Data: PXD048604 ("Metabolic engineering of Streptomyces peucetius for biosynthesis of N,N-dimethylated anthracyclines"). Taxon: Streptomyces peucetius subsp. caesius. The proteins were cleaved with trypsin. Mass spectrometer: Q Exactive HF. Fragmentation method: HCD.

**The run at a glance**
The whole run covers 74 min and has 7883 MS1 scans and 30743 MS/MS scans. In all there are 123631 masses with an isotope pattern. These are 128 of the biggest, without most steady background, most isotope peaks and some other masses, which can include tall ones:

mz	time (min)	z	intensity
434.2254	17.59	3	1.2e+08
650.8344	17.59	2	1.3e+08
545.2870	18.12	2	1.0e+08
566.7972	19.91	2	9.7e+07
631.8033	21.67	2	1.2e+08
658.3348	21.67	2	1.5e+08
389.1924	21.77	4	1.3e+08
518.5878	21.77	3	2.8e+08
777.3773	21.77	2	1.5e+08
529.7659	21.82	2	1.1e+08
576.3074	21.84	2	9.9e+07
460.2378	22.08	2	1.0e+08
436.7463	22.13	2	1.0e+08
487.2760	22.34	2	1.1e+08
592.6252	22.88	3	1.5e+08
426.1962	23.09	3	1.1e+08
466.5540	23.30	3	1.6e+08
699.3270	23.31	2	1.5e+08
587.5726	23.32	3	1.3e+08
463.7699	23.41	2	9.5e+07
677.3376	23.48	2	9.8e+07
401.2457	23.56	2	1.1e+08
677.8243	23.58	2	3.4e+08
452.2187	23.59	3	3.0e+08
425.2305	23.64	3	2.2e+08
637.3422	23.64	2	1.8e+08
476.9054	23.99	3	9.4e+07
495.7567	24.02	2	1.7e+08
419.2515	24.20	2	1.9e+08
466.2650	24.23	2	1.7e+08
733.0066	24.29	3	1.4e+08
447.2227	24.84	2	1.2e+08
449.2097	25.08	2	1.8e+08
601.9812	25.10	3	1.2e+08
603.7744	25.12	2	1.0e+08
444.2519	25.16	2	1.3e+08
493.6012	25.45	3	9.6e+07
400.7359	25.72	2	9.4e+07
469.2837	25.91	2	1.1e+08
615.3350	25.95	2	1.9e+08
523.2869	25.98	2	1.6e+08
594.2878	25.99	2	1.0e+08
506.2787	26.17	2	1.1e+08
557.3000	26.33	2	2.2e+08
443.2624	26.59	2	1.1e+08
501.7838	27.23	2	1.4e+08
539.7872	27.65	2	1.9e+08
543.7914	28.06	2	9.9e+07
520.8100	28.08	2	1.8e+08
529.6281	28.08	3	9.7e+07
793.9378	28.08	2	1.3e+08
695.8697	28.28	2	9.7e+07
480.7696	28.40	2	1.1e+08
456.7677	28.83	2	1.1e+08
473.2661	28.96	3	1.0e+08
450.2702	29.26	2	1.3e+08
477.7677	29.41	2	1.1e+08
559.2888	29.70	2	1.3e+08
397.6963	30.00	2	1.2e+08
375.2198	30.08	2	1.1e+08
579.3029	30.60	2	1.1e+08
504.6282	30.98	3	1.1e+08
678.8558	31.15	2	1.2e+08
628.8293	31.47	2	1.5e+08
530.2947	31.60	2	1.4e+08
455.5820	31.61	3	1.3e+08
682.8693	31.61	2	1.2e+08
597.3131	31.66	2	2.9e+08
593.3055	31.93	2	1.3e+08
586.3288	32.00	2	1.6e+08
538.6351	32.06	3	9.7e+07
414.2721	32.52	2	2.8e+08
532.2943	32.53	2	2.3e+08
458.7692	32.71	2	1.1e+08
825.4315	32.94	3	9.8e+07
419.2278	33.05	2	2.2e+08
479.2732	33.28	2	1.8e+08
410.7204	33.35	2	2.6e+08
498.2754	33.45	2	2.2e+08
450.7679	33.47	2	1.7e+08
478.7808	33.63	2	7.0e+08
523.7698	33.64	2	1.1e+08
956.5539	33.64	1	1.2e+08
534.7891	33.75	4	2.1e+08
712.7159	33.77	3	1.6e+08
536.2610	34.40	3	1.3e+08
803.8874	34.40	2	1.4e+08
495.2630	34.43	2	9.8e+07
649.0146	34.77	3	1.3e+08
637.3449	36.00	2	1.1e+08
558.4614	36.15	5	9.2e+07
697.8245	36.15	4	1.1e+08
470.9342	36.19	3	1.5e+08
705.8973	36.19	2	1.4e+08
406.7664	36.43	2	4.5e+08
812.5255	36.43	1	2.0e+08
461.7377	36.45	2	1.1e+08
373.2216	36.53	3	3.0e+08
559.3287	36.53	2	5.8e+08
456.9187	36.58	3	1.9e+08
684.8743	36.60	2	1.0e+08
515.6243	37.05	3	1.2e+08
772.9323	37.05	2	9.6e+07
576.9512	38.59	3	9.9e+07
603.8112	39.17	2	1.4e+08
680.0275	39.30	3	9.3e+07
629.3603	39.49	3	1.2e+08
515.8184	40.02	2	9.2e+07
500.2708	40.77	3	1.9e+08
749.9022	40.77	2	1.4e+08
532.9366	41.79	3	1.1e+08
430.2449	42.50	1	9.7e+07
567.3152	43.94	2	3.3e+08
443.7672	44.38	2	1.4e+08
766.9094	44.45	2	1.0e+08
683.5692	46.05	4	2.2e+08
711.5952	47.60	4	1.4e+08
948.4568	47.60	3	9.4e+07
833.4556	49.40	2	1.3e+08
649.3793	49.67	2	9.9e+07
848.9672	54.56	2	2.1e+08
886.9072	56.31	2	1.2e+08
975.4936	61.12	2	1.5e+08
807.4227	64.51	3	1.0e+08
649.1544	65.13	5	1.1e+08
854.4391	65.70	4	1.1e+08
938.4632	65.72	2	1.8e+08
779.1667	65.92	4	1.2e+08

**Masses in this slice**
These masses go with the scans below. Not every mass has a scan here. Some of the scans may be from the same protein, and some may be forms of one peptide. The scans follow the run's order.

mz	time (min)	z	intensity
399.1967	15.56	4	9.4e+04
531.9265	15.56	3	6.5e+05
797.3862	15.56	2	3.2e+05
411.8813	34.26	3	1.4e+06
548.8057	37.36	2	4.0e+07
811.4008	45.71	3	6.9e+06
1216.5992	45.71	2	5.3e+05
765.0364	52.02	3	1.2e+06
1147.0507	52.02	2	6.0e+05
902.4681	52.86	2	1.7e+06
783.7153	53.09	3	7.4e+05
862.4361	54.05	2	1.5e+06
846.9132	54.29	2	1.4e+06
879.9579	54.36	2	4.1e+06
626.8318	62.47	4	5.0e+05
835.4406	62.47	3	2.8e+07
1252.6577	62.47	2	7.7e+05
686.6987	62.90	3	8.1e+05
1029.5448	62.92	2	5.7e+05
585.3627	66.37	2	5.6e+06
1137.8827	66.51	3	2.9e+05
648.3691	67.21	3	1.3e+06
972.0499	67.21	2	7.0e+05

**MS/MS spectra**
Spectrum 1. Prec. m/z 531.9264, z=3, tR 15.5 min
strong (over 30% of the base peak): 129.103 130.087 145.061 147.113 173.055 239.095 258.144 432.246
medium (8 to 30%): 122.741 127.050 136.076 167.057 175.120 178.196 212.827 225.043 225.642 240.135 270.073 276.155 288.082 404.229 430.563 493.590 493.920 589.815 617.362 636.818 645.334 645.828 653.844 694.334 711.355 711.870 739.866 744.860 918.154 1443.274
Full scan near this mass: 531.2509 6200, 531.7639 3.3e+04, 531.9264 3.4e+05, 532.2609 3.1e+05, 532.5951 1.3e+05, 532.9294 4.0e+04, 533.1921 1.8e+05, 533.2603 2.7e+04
Peak identities:
- y(1) +K, 147.113
- y(2) +E, 276.155
- y(4) +GV, 432.246
- y(6) +GK, 617.362
- y(10)++, 589.815
- y(11)++ +Q, 653.844
- y(12)++ +D, 711.355
- y(13)++ +G, 739.866
- b(2) +DG, 173.055
- b(3) +D, 288.082
- y(1)-H2O, 129.103
- y(1)-NH3, 130.087
- y(2)-H2O, 258.144
- y(11)-NH3++, 645.334
- b(3)-H2O, 270.073
- a(2), 145.061
- imm Y, 136.076
Top hit: DGDQNRYQGKGVEK
Certainty: 99%

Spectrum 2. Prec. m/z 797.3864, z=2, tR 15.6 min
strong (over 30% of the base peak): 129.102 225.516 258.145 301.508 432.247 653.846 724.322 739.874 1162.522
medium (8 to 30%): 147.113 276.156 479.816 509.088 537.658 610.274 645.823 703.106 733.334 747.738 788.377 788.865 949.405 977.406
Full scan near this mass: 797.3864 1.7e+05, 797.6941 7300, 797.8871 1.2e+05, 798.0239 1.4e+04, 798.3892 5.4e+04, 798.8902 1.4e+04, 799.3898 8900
Same neutral mass as scan 1, at another charge and at about the same time. The peaks in common include that scan's y(1), y(2), y(4), y(11)++ and y(13)++.
Peak identities:
- y(1) +K, 147.113
- y(2) +E, 276.156
- y(4) +GV, 432.247
- y(11)++, 653.846
- y(13)++ +GD, 739.874
- b(8), 977.406
- b(10) +GK, 1162.522
- b(11)++ +G, 610.274
- b(13)++ +VE, 724.322
- y(1)-H2O, 129.102
- y(2)-H2O, 258.145
- a(8), 949.405
- parent-H2O++, 788.377
- parent-NH3++, 788.865
Top hit: DGDQNRYQGKGVEK
Certainty: 99%

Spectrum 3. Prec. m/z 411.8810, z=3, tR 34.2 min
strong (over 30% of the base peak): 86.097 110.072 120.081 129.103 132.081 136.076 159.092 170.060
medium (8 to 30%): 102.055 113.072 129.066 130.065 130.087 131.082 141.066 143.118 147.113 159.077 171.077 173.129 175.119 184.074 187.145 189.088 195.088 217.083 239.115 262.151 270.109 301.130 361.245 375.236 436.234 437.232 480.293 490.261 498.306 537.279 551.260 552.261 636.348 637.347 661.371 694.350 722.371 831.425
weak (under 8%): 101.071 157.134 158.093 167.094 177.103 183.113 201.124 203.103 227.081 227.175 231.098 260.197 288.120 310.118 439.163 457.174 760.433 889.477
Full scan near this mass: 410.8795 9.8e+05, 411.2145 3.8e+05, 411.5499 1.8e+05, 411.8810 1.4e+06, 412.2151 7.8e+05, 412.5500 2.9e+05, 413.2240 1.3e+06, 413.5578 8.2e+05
Peak identities:
- y(1) +K, 147.113
- y(2) +L, 260.197
- y(3) +T, 361.245
- y(4) +H, 498.306
- y(5) +Y, 661.371
- y(6) +V, 760.433
- y(7) +E, 889.477
- y(1)-H2O, 129.103
- y(1)-NH3, 130.087
- y(4)-H2O, 480.293
- y(7)-H2O++, 436.234
- GTE-H2O internal, 270.109
- GTE internal, 288.120
- imm L/I, 86.097
- imm E, 102.055
- imm H, 110.072
- imm Y, 136.076
- imm W, 159.092
Top hit: WGTEVYHTLK
Certainty: 99%

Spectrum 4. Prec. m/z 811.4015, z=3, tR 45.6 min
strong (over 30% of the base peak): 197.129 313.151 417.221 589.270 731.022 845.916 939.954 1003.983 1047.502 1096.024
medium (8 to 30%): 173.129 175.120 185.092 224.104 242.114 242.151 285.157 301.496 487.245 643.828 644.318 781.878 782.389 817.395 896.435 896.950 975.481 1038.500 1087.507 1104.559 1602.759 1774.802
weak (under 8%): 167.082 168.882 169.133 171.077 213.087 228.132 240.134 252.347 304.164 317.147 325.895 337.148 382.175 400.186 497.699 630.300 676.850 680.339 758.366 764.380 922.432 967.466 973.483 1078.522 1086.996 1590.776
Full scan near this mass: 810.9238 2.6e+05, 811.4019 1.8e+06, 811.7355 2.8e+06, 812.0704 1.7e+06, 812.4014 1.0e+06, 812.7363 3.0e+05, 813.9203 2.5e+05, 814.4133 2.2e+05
Peak identities:
- y(1) +R, 175.120
- y(3) +QN, 417.221
- y(5) +GD, 589.270
- y(8) +LRD, 973.483
- y(8)++, 487.245
- y(11)++ +ALE, 643.828
- y(13)++ +FE, 781.878
- y(14)++ +A, 817.395
- y(15)++ +G, 845.916
- y(16)++ +T, 896.435
- y(17)++ +S, 939.954
- y(18)++ +A, 975.481
- y(19)++ +G, 1003.983
- y(20)++ +S, 1047.502
- y(21)++ +P, 1096.024
- y(21)+++, 731.022
- b(3) +AAV, 242.151
- y(20)-H2O++, 1038.500
- y(21)-NH3++, 1087.507
- PS-H2O internal, 167.082
- VP-CO internal, 169.133
- PS internal, 185.092
- VP internal, 197.129
- PSG-H2O internal, 224.104
- PSG internal, 242.114
- PSGA internal, 313.151
- GAST internal, 317.147
- PSGAS internal, 400.186
Top hit: AAVPSGASTGAFEALELRDGDQNR
Certainty: 99%

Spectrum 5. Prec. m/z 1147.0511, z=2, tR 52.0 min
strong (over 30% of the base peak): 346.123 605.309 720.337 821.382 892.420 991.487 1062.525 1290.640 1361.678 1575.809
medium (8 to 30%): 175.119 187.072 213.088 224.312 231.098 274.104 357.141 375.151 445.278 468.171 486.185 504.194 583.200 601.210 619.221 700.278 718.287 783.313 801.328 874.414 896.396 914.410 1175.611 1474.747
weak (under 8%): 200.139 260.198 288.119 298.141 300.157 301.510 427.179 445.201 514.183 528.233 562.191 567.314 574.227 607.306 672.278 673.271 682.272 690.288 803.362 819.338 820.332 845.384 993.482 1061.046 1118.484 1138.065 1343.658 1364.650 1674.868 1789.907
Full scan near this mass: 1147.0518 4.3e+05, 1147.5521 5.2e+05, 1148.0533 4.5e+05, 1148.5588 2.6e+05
Peak identities:
- y(2) +IK, 260.198
- y(4) +GQ, 445.278
- y(5) +C[+57.0215], 605.309
- y(6) +N[+0.9840], 720.337
- y(7) +T, 821.382
- y(8) +A, 892.420
- y(9) +V, 991.487
- y(10) +A, 1062.525
- y(11) +L, 1175.611
- y(12) +D, 1290.640
- y(13) +A, 1361.678
- y(14) +I, 1474.747
- y(15) +T, 1575.809
- y(16) +V, 1674.868
- y(17) +D, 1789.907
- b(3) +SGE, 274.104
- b(4) +T, 375.151
- b(5) +E, 504.194
- b(6) +D, 619.221
- b(7) +V, 718.287
- b(8) +T, 819.338
- b(11) +IAD, 1118.484
- y(8)-H2O, 874.414
- y(13)-H2O, 1343.658
- b(4)-H2O, 357.141
- b(5)-H2O, 486.185
- b(6)-H2O, 601.210
- b(7)-H2O, 700.278
- b(8)-H2O, 801.328
- b(9)-H2O, 914.410
- GE internal, 187.072
- ET-H2O internal, 213.088
- ET internal, 231.098
- GET internal, 288.119
- IAD internal, 300.157
- TED internal, 346.123
Top hit: SGETEDVTIADLAVATN[+0.9840]C[+57.0215]GQIK
Certainty: 99%

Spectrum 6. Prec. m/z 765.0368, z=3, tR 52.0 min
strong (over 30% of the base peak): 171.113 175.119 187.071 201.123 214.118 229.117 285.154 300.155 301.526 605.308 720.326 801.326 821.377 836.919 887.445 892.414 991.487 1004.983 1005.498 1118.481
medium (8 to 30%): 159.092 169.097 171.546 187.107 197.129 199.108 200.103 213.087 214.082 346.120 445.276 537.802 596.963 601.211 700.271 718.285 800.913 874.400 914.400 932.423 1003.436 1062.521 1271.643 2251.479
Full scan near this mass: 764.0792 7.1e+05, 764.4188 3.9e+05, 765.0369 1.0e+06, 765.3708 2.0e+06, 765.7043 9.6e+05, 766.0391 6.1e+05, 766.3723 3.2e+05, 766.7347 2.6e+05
The same neutral mass as scan 5, at another charge and at about the same time. The peaks in common include that scan's b(11), y(4), y(5), y(6), y(7), y(8), y(9) and y(10).
Peak identities:
- y(4), 445.276
- y(5) +C[+57.0215], 605.308
- y(6) +N[+0.9840], 720.326
- y(7) +T, 821.377
- y(8) +A, 892.414
- y(9) +V, 991.487
- y(10) +A, 1062.521
- b(7), 718.285
- b(9) +TI, 932.423
- b(11) +AD, 1118.481
- y(8)-H2O, 874.400
- b(6)-H2O, 601.211
- b(7)-H2O, 700.271
- b(8)-H2O, 801.326
- b(9)-H2O, 914.400
- AV internal, 171.113
- GE internal, 187.071
- VT internal, 201.123
- DL internal, 229.117
- IAD internal, 300.155
- C[+57.0215]GQ internal, 346.120
Top hit: SGETEDVTIADLAVATN[+0.9840]C[+57.0215]GQIK
Certainty: 90%

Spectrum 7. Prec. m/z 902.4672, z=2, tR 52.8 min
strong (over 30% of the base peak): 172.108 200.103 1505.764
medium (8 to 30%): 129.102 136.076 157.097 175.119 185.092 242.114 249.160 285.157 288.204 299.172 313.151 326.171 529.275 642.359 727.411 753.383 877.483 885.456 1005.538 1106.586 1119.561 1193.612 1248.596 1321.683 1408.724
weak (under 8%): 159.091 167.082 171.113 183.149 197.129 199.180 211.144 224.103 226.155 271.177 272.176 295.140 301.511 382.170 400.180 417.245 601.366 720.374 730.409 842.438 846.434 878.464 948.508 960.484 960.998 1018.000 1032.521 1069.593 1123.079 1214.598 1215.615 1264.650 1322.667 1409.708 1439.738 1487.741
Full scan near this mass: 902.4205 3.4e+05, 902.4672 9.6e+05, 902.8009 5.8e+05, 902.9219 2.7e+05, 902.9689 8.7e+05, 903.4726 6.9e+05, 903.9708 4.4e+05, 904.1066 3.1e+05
Peak identities:
- y(1) +R, 175.119
- y(2) +L, 288.204
- y(3) +E, 417.245
- y(5) +AL, 601.366
- y(6) +E, 730.409
- y(7) +F, 877.483
- y(8) +A, 948.508
- y(9) +G, 1005.538
- y(10) +T, 1106.586
- y(11) +S, 1193.612
- y(12) +A, 1264.650
- y(13) +G, 1321.683
- y(14) +S, 1408.724
- y(15) +P, 1505.764
- y(15)++, 753.383
- b(2) +[+57.0215]-AA, 200.103
- b(3) +V, 299.172
- y(15)-H2O, 1487.741
- a(2), 172.108
- a(3), 271.177
- PS-CO internal, 157.097
- PS-H2O internal, 167.082
- AV internal, 171.113
- PS internal, 185.092
- VP internal, 197.129
- PSG-H2O internal, 224.103
- PSG internal, 242.114
- PSGA internal, 313.151
- PSGAS internal, 400.180
Top hit: [+57.0215]-AAVPSGASTGAFEALELR
Certainty: 50%
Other possibilities: [+57.0215]-AAVPSGASTGAFEAIELR (confidence 20%)

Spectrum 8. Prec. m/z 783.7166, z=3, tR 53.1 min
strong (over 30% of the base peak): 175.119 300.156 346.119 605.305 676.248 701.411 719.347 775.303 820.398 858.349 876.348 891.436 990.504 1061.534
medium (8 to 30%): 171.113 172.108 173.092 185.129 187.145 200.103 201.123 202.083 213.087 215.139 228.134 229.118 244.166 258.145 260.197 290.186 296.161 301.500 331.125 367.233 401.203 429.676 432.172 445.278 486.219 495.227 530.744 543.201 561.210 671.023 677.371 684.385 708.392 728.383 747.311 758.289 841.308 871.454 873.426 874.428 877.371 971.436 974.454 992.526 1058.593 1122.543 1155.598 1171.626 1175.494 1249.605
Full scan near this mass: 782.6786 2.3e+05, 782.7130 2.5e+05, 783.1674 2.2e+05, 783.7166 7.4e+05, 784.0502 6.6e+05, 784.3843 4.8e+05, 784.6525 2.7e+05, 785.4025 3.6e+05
Relative to scan 5, the neutral mass is about 56.04 Da heavier. The peaks in common include scan 5's y(2), y(4) and y(5).
Peak identities:
- y(2) +IK, 260.197
- y(4) +GQ, 445.278
- y(5) +C[+57.0215], 605.305
- y(6) +N, 719.347
- y(7) +T, 820.398
- y(8) +A, 891.436
- y(9) +V, 990.504
- y(10) +A, 1061.534
- b(2) +[+57.0215]-SG, 202.083
- b(3) +E, 331.125
- b(4) +T, 432.172
- b(5) +E, 561.210
- b(6) +D, 676.248
- b(7) +V, 775.303
- b(8) +T, 876.348
- b(11) +IAD, 1175.494
- y(8)-H2O, 873.426
- y(14)-H2O++, 728.383
- b(5)-H2O, 543.201
- b(8)-H2O, 858.349
- b(9)-H2O, 971.436
- a(7), 747.311
- AV internal, 171.113
- AT internal, 173.092
- IA internal, 185.129
- TI-CO internal, 187.145
- VT internal, 201.123
- TI internal, 215.139
- DL internal, 229.118
- IAD internal, 300.156
- C[+57.0215]GQ internal, 346.119
- TIAD internal, 401.203
- y(8)-H2O iso1, 874.428
Top hit: [+57.0215]-SGETEDVTIADLAVATNC[+57.0215]GQIK
Certainty: 70%

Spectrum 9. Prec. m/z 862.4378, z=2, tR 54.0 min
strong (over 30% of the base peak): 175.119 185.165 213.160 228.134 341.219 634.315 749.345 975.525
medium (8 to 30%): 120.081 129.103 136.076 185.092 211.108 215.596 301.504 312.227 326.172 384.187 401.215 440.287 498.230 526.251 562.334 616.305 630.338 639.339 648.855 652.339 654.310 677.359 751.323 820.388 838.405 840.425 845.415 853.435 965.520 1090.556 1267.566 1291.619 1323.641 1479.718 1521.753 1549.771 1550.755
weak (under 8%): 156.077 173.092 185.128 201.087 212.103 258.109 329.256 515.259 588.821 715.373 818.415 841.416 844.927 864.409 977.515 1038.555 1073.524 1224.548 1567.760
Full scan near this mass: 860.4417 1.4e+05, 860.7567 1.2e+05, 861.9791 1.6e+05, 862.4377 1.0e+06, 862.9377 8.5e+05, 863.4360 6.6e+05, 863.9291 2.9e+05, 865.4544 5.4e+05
Peak identities:
- y(1) +R, 175.119
- y(3) +PE, 401.215
- y(4) +N, 515.259
- y(5) +T, 616.305
- y(6) +V, 715.373
- y(8) +LF, 975.525
- y(9) +D, 1090.556
- b(2) +VQ, 228.134
- b(3) +L, 341.219
- b(4) +V, 440.287
- b(6) +GD[+21.9819], 634.315
- b(7) +D, 749.345
- y(3)-NH3, 384.187
- y(4)-NH3, 498.230
- y(9)-NH3, 1073.524
- y(11)-NH3, 1267.566
- y(13)-NH3, 1479.718
- b(2)-NH3, 211.108
- parent-H2O++, 853.435
- LV-CO internal, 185.165
- NP internal, 212.103
- LV internal, 213.160
- imm F, 120.081
Top hit: VQLVGDDLFVTNPER and a sodium ion in place of a proton (+21.982 Da), position not fixed by the fragments
Certainty: 65%
Other possibilities: VQIVGDDLFVTNPER, carrying a sodium ion in place of a proton (+21.982 Da) at an undetermined site (confidence 25%)

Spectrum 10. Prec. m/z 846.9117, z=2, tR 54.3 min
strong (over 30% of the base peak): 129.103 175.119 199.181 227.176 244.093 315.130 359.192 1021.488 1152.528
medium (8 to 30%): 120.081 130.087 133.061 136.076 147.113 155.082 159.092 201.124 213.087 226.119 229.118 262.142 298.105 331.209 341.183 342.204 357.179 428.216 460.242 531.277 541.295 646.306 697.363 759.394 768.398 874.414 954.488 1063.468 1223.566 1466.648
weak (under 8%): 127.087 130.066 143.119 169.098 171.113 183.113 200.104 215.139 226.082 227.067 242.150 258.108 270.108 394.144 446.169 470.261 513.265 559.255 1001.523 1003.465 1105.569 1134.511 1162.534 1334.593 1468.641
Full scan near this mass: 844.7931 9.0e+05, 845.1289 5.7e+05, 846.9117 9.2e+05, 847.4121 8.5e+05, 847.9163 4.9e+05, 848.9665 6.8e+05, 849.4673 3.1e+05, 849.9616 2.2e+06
Peak identities:
- y(1) +K, 147.113
- y(2) +D, 262.142
- y(3) +P, 359.192
- y(4) +T, 460.242
- y(5) +A, 531.277
- y(6) +D, 646.306
- y(7) +L, 759.394
- y(8) +D, 874.414
- y(9) +F, 1021.488
- y(10) +M, 1152.528
- y(11) +A, 1223.566
- y(13) +DQ, 1466.648
- b(2) +LI, 227.176
- b(3) +D, 342.204
- b(4) +Q, 470.261
- b(5) +A, 541.295
- b(10), 1162.534
- y(1)-H2O, 129.103
- y(1)-NH3, 130.087
- y(3)-H2O, 341.183
- y(5)-H2O, 513.265
- y(9)-H2O, 1003.465
- y(10)-H2O, 1134.511
- y(12)-NH3, 1334.593
- a(2), 199.181
- QA internal, 200.104
- ID-CO internal, 201.124
- PD internal, 213.087
- ID internal, 229.118
- DQ internal, 244.093
- DQA internal, 315.130
- IDQ internal, 357.179
- MFD internal, 394.144
- IDQA internal, 428.216
- DQAM internal, 446.169
- imm F, 120.081
Top hit: LIDQAMFDLDATPDK
Certainty: 99%

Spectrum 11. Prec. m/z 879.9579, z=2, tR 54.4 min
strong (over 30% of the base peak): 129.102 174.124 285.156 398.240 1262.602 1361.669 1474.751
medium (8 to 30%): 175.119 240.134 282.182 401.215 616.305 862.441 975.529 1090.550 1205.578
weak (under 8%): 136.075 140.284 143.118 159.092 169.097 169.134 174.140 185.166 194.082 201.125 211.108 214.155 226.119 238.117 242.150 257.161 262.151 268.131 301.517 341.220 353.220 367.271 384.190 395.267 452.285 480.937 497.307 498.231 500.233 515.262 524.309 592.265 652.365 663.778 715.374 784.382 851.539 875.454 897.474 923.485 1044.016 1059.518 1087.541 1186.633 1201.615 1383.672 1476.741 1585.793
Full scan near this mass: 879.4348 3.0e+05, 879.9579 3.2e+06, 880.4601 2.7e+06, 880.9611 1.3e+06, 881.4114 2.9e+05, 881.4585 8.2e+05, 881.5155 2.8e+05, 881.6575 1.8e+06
Peak identities:
- y(1) +R, 175.119
- y(3) +PE, 401.215
- y(4) +N, 515.262
- y(5) +T, 616.305
- y(6) +V, 715.374
- y(7) +F, 862.441
- y(8) +L, 975.529
- y(9) +D, 1090.550
- y(10) +D, 1205.578
- y(11) +G, 1262.602
- y(12) +V, 1361.669
- y(13) +L, 1474.751
- b(2) +[+57.0215]-VQ, 285.156
- b(3) +L, 398.240
- b(4) +V, 497.307
- b(7) +GDD, 784.382
- b(8) +L, 897.474
- y(3)-NH3, 384.190
- y(4)-NH3, 498.231
- y(14)-NH3, 1585.793
- b(2)-NH3, 268.131
- a(1), 129.102
- a(2), 257.161
- VT internal, 201.125
- QL-CO internal, 214.155
- QL internal, 242.150
- QLV internal, 341.220
Top hit: [+57.0215]-VQLVGDDLFVTNPER
Certainty: 50%
Other possibilities: [+57.0215]-VQIVGDDLFVTNPER (confidence 20%)

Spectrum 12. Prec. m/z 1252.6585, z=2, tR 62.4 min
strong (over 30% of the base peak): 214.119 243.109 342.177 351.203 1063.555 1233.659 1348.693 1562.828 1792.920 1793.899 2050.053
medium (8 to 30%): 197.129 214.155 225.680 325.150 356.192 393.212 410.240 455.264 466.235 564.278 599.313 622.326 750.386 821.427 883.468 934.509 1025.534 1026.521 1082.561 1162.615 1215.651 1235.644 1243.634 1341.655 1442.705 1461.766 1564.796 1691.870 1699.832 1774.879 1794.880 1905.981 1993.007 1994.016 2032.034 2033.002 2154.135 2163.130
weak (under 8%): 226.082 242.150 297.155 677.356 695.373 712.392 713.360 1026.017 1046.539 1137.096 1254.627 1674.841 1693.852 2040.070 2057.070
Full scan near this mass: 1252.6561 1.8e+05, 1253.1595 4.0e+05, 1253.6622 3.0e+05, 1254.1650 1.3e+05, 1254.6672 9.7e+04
Peak identities:
- y(3) +GFK, 351.203
- y(4) +N[+0.9840], 466.235
- y(5) +R, 622.326
- y(6) +Q, 750.386
- y(7) +A, 821.427
- y(8) +L, 934.509
- y(9) +E, 1063.555
- y(10) +V, 1162.615
- y(11) +A, 1233.659
- y(12) +D, 1348.693
- y(13) +L, 1461.766
- y(14) +T, 1562.828
- y(15) +E, 1691.870
- y(16) +T, 1792.920
- y(17) +L, 1905.981
- y(18) +S, 1993.007
- y(19) +G, 2050.053
- y(19)++, 1025.534
- y(20) +I, 2163.130
- b(2) +VN, 214.119
- b(3) +Q, 342.177
- b(4) +I, 455.264
- b(6) +GS, 599.313
- b(7) +L, 712.392
- b(20), 2154.135
- y(9)-NH3, 1046.539
- y(11)-H2O, 1215.651
- y(15)-NH3, 1674.841
- y(16)-H2O, 1774.879
- y(19)-H2O, 2032.034
- y(19)-NH3, 2033.002
- y(21)-H2O++, 1137.096
- b(3)-NH3, 325.150
- b(7)-NH3, 695.373
- b(10)-NH3, 1026.521
- b(12)-NH3, 1254.627
- parent-H2O++, 1243.634
- QI-CO internal, 214.155
- QI internal, 242.150
- NQ internal, 243.109
- NQI internal, 356.192
- y(18) iso1, 1994.016
Top hit: VNQIGSLTETLDAVELAQRN[+0.9840]GFK
Certainty: 99%

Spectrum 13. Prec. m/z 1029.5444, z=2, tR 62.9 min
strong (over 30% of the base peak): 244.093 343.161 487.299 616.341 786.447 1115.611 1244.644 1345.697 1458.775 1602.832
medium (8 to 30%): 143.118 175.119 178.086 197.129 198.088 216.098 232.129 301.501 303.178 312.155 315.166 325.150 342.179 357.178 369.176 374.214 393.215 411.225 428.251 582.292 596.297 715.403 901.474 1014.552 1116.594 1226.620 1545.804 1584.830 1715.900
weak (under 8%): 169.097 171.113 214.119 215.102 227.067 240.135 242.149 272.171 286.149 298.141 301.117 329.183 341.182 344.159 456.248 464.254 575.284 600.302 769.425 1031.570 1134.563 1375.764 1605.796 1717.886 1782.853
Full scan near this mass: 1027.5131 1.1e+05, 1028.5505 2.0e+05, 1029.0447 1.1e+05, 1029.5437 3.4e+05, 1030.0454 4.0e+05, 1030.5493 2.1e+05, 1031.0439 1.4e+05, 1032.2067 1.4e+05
Peak identities:
- y(1) +R, 175.119
- y(2) +Q, 303.178
- y(3) +A, 374.214
- y(4) +L, 487.299
- y(5) +E, 616.341
- y(6) +V, 715.403
- y(7) +A, 786.447
- y(8) +D, 901.474
- y(9) +L, 1014.552
- y(10) +T, 1115.611
- y(11) +E, 1244.644
- y(12) +T, 1345.697
- y(13) +L, 1458.775
- y(14) +S, 1545.804
- y(15) +G, 1602.832
- y(16) +I, 1715.900
- b(2) +VN[+0.9840], 215.102
- b(3) +Q, 343.161
- b(4) +I, 456.248
- b(6) +GS, 600.302
- y(2)-NH3, 286.149
- y(7)-NH3, 769.425
- y(11)-H2O, 1226.620
- y(15)-H2O, 1584.830
- b(3)-H2O, 325.150
- b(6)-H2O, 582.292
- a(3), 315.166
- a(4), 428.251
- IG-CO internal, 143.118
- IG internal, 171.113
- N[+0.9840]Q-CO internal, 216.098
- QI internal, 242.149
- N[+0.9840]Q internal, 244.093
- N[+0.9840]QI internal, 357.178
Top hit: VN[+0.9840]QIGSLTETLDAVELAQR
Certainty: 95%

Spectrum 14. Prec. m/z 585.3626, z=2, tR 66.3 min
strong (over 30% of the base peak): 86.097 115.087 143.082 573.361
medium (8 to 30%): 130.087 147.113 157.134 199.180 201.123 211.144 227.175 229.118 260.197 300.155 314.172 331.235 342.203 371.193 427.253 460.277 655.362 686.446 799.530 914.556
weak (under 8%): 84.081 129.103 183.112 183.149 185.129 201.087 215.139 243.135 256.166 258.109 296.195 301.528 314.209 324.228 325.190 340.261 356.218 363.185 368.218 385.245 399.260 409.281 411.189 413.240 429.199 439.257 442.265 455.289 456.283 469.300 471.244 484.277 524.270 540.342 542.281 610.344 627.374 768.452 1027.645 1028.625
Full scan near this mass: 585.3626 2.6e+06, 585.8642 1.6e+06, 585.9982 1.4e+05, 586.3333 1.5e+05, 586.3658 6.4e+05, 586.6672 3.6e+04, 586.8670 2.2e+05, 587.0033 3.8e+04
Peak identities:
- y(1) +K, 147.113
- y(2) +I, 260.197
- y(3) +A, 331.235
- y(4) +E, 460.277
- y(5) +L, 573.361
- y(6) +I, 686.446
- y(7) +L, 799.530
- y(8) +D, 914.556
- y(9) +L, 1027.645
- b(2) +AA, 143.082
- b(3) +L, 256.166
- b(4) +D, 371.193
- b(5) +L, 484.277
- y(1)-H2O, 129.103
- y(1)-NH3, 130.087
- y(3)-NH3, 314.209
- y(4)-H2O, 442.265
- a(2), 115.087
- a(5), 456.283
- AL-CO internal, 157.134
- AL internal, 185.129
- LI-CO internal, 199.180
- EA internal, 201.087
- LD-CO internal, 201.123
- LE-CO internal, 215.139
- LI internal, 227.175
- LD internal, 229.118
- LE internal, 243.135
- ALD internal, 300.155
- LEA internal, 314.172
- LIL internal, 340.261
- LDL internal, 342.203
- ILE internal, 356.218
- ALDL internal, 413.240
- ILEA internal, 427.253
- LDLI internal, 455.289
- LILE internal, 469.300
- imm K-NH3, 84.081
- imm L/I, 86.097
Top hit: AALDLILEAIK
Certainty: 70%
Other possibilities: AALDLIIEAIK (confidence 25%)

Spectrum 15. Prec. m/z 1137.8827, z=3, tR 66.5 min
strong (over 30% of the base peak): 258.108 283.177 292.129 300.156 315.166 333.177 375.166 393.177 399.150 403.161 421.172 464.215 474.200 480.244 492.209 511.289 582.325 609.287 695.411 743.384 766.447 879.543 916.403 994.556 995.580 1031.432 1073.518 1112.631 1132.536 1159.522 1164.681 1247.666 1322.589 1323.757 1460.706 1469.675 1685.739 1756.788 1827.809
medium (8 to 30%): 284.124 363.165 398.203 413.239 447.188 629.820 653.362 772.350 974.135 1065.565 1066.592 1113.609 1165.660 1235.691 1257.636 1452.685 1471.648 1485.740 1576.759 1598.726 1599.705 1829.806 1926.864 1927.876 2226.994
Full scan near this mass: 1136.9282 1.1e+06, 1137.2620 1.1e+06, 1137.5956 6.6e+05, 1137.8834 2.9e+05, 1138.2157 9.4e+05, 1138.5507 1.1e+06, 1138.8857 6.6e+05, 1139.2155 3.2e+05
Peak identities:
- y(3) +EGK, 333.177
- y(4) +F, 480.244
- y(5) +E, 609.287
- y(6) +Y, 772.350
- y(8) +GS, 916.403
- y(9) +D, 1031.432
- y(10) +K, 1159.522
- y(11) +Y, 1322.589
- y(12) +F, 1469.675
- y(14) +SE, 1685.739
- y(15) +A, 1756.788
- y(16) +A, 1827.809
- y(17) +V, 1926.864
- y(27)++, 1460.706
- b(3) +EAG, 258.108
- b(4) +Y, 421.172
- b(5) +A, 492.209
- b(11), 1073.518
- b(13) +LA, 1257.636
- b(15) +LD, 1485.740
- b(15)++, 743.384
- y(3)-H2O, 315.166
- b(4)-H2O, 403.161
- b(5)-H2O, 474.200
- a(4), 393.177
- a(5), 464.215
- PGK internal, 283.177
- AGY internal, 292.129
- DIA internal, 300.156
- AGYA internal, 363.165
- PGKD internal, 398.203
- DIAL internal, 413.239
- PGKDI internal, 511.289
- PGKDIA internal, 582.325
- y(17) iso1, 1927.876
Top hit: EAGYAPGKDIALALDVAASEFYKDGSYEFEGK
Certainty: 99%

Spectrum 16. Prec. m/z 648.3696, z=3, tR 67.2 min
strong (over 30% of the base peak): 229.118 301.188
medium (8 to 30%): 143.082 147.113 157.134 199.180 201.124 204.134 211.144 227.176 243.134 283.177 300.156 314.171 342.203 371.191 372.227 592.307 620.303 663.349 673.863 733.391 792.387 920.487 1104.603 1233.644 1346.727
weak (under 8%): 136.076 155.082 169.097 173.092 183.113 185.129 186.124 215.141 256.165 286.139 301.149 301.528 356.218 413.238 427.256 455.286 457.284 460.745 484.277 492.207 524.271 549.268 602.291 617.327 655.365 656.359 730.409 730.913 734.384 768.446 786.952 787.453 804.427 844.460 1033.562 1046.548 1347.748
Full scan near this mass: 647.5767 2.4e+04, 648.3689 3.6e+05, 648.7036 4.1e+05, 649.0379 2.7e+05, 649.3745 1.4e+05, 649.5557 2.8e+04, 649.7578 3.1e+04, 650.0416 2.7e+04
Peak identities:
- y(1) +K, 147.113
- y(2) +G, 204.134
- y(3) +P, 301.188
- y(4) +A, 372.227
- y(6) +GY, 592.307
- y(7) +A, 663.349
- y(8) +E, 792.387
- y(9) +K, 920.487
- y(9)++, 460.745
- y(10) +I, 1033.562
- y(11) +A, 1104.603
- y(12) +E, 1233.644
- y(12)++, 617.327
- y(13) +L, 1346.727
- y(13)++, 673.863
- y(14)++ +I, 730.409
- y(15)++ +L, 786.952
- y(16)++ +D, 844.460
- b(2) +AA, 143.082
- b(3) +L, 256.165
- b(4) +D, 371.191
- b(5) +L, 484.277
- y(2)-H2O, 186.124
- y(3)-H2O, 283.177
- PG internal, 155.082
- AL-CO internal, 157.134
- AP internal, 169.097
- AL internal, 185.129
- LI-CO internal, 199.180
- LD-CO internal, 201.124
- LI internal, 227.176
- LD internal, 229.118
- LE internal, 243.134
- ALD internal, 300.156
- LEA internal, 314.171
- LDL internal, 342.203
- ILE internal, 356.218
- ALDL internal, 413.238
- ILEA internal, 427.256
- LDLI internal, 455.286
- imm Y, 136.076
- y(14)++ iso1, 730.913
- y(15)++ iso1, 787.453
Top hit: AALDLILEAIKEAGYAPGK
Certainty: 99%

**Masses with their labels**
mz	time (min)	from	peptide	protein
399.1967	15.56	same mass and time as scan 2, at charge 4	DGDQNRYQGKGVEK	eno
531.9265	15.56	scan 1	DGDQNRYQGKGVEK	eno
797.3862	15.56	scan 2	DGDQNRYQGKGVEK	eno
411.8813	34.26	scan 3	WGTEVYHTLK	eno
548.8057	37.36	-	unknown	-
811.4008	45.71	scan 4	AAVPSGASTGAFEALELRDGDQNR	eno
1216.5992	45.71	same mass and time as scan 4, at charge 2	AAVPSGASTGAFEALELRDGDQNR	eno
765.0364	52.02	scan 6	SGETEDVTIADLAVATN[+0.9840]C[+57.0215]GQIK	eno
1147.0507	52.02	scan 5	SGETEDVTIADLAVATN[+0.9840]C[+57.0215]GQIK	eno
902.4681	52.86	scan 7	[+57.0215]-AAVPSGASTGAFEALELR (uncertain)	eno, if the peptide is right
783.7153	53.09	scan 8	[+57.0215]-SGETEDVTIADLAVATNC[+57.0215]GQIK (uncertain)	eno, if the peptide is right
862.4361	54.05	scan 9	VQLVGDDLFVTNPER with a sodium ion in place of a proton (+21.982 Da); the site is not settled (I or L uncertain)	eno
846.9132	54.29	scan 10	LIDQAMFDLDATPDK	eno
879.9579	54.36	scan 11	[+57.0215]-VQLVGDDLFVTNPER (uncertain)	eno, if the peptide is right
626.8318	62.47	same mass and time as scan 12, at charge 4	VNQIGSLTETLDAVELAQRN[+0.9840]GFK	eno
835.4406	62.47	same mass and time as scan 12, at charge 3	VNQIGSLTETLDAVELAQRN[+0.9840]GFK	eno
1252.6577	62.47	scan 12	VNQIGSLTETLDAVELAQRN[+0.9840]GFK	eno
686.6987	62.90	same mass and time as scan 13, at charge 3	VN[+0.9840]QIGSLTETLDAVELAQR	eno
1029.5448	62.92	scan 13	VN[+0.9840]QIGSLTETLDAVELAQR	eno
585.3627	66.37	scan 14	AALDLILEAIK (I or L uncertain)	eno
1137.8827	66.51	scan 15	EAGYAPGKDIALALDVAASEFYKDGSYEFEGK	eno
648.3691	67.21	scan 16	AALDLILEAIKEAGYAPGK	eno
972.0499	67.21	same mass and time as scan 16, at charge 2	AALDLILEAIKEAGYAPGK	eno

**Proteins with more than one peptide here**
- Scans 1, 2, 3, 4, 5, 6, 9, 10, 12, 13, 14, 15 and 16: 11 peptides of Enolase (eno, A0ABY6I711). These scans cover residues 37-68, 91-105, 183-192, 219-261, 307-321, 338-360 and 367-388 of its 430 residues. Scans 7, 8 and 11 may belong here too.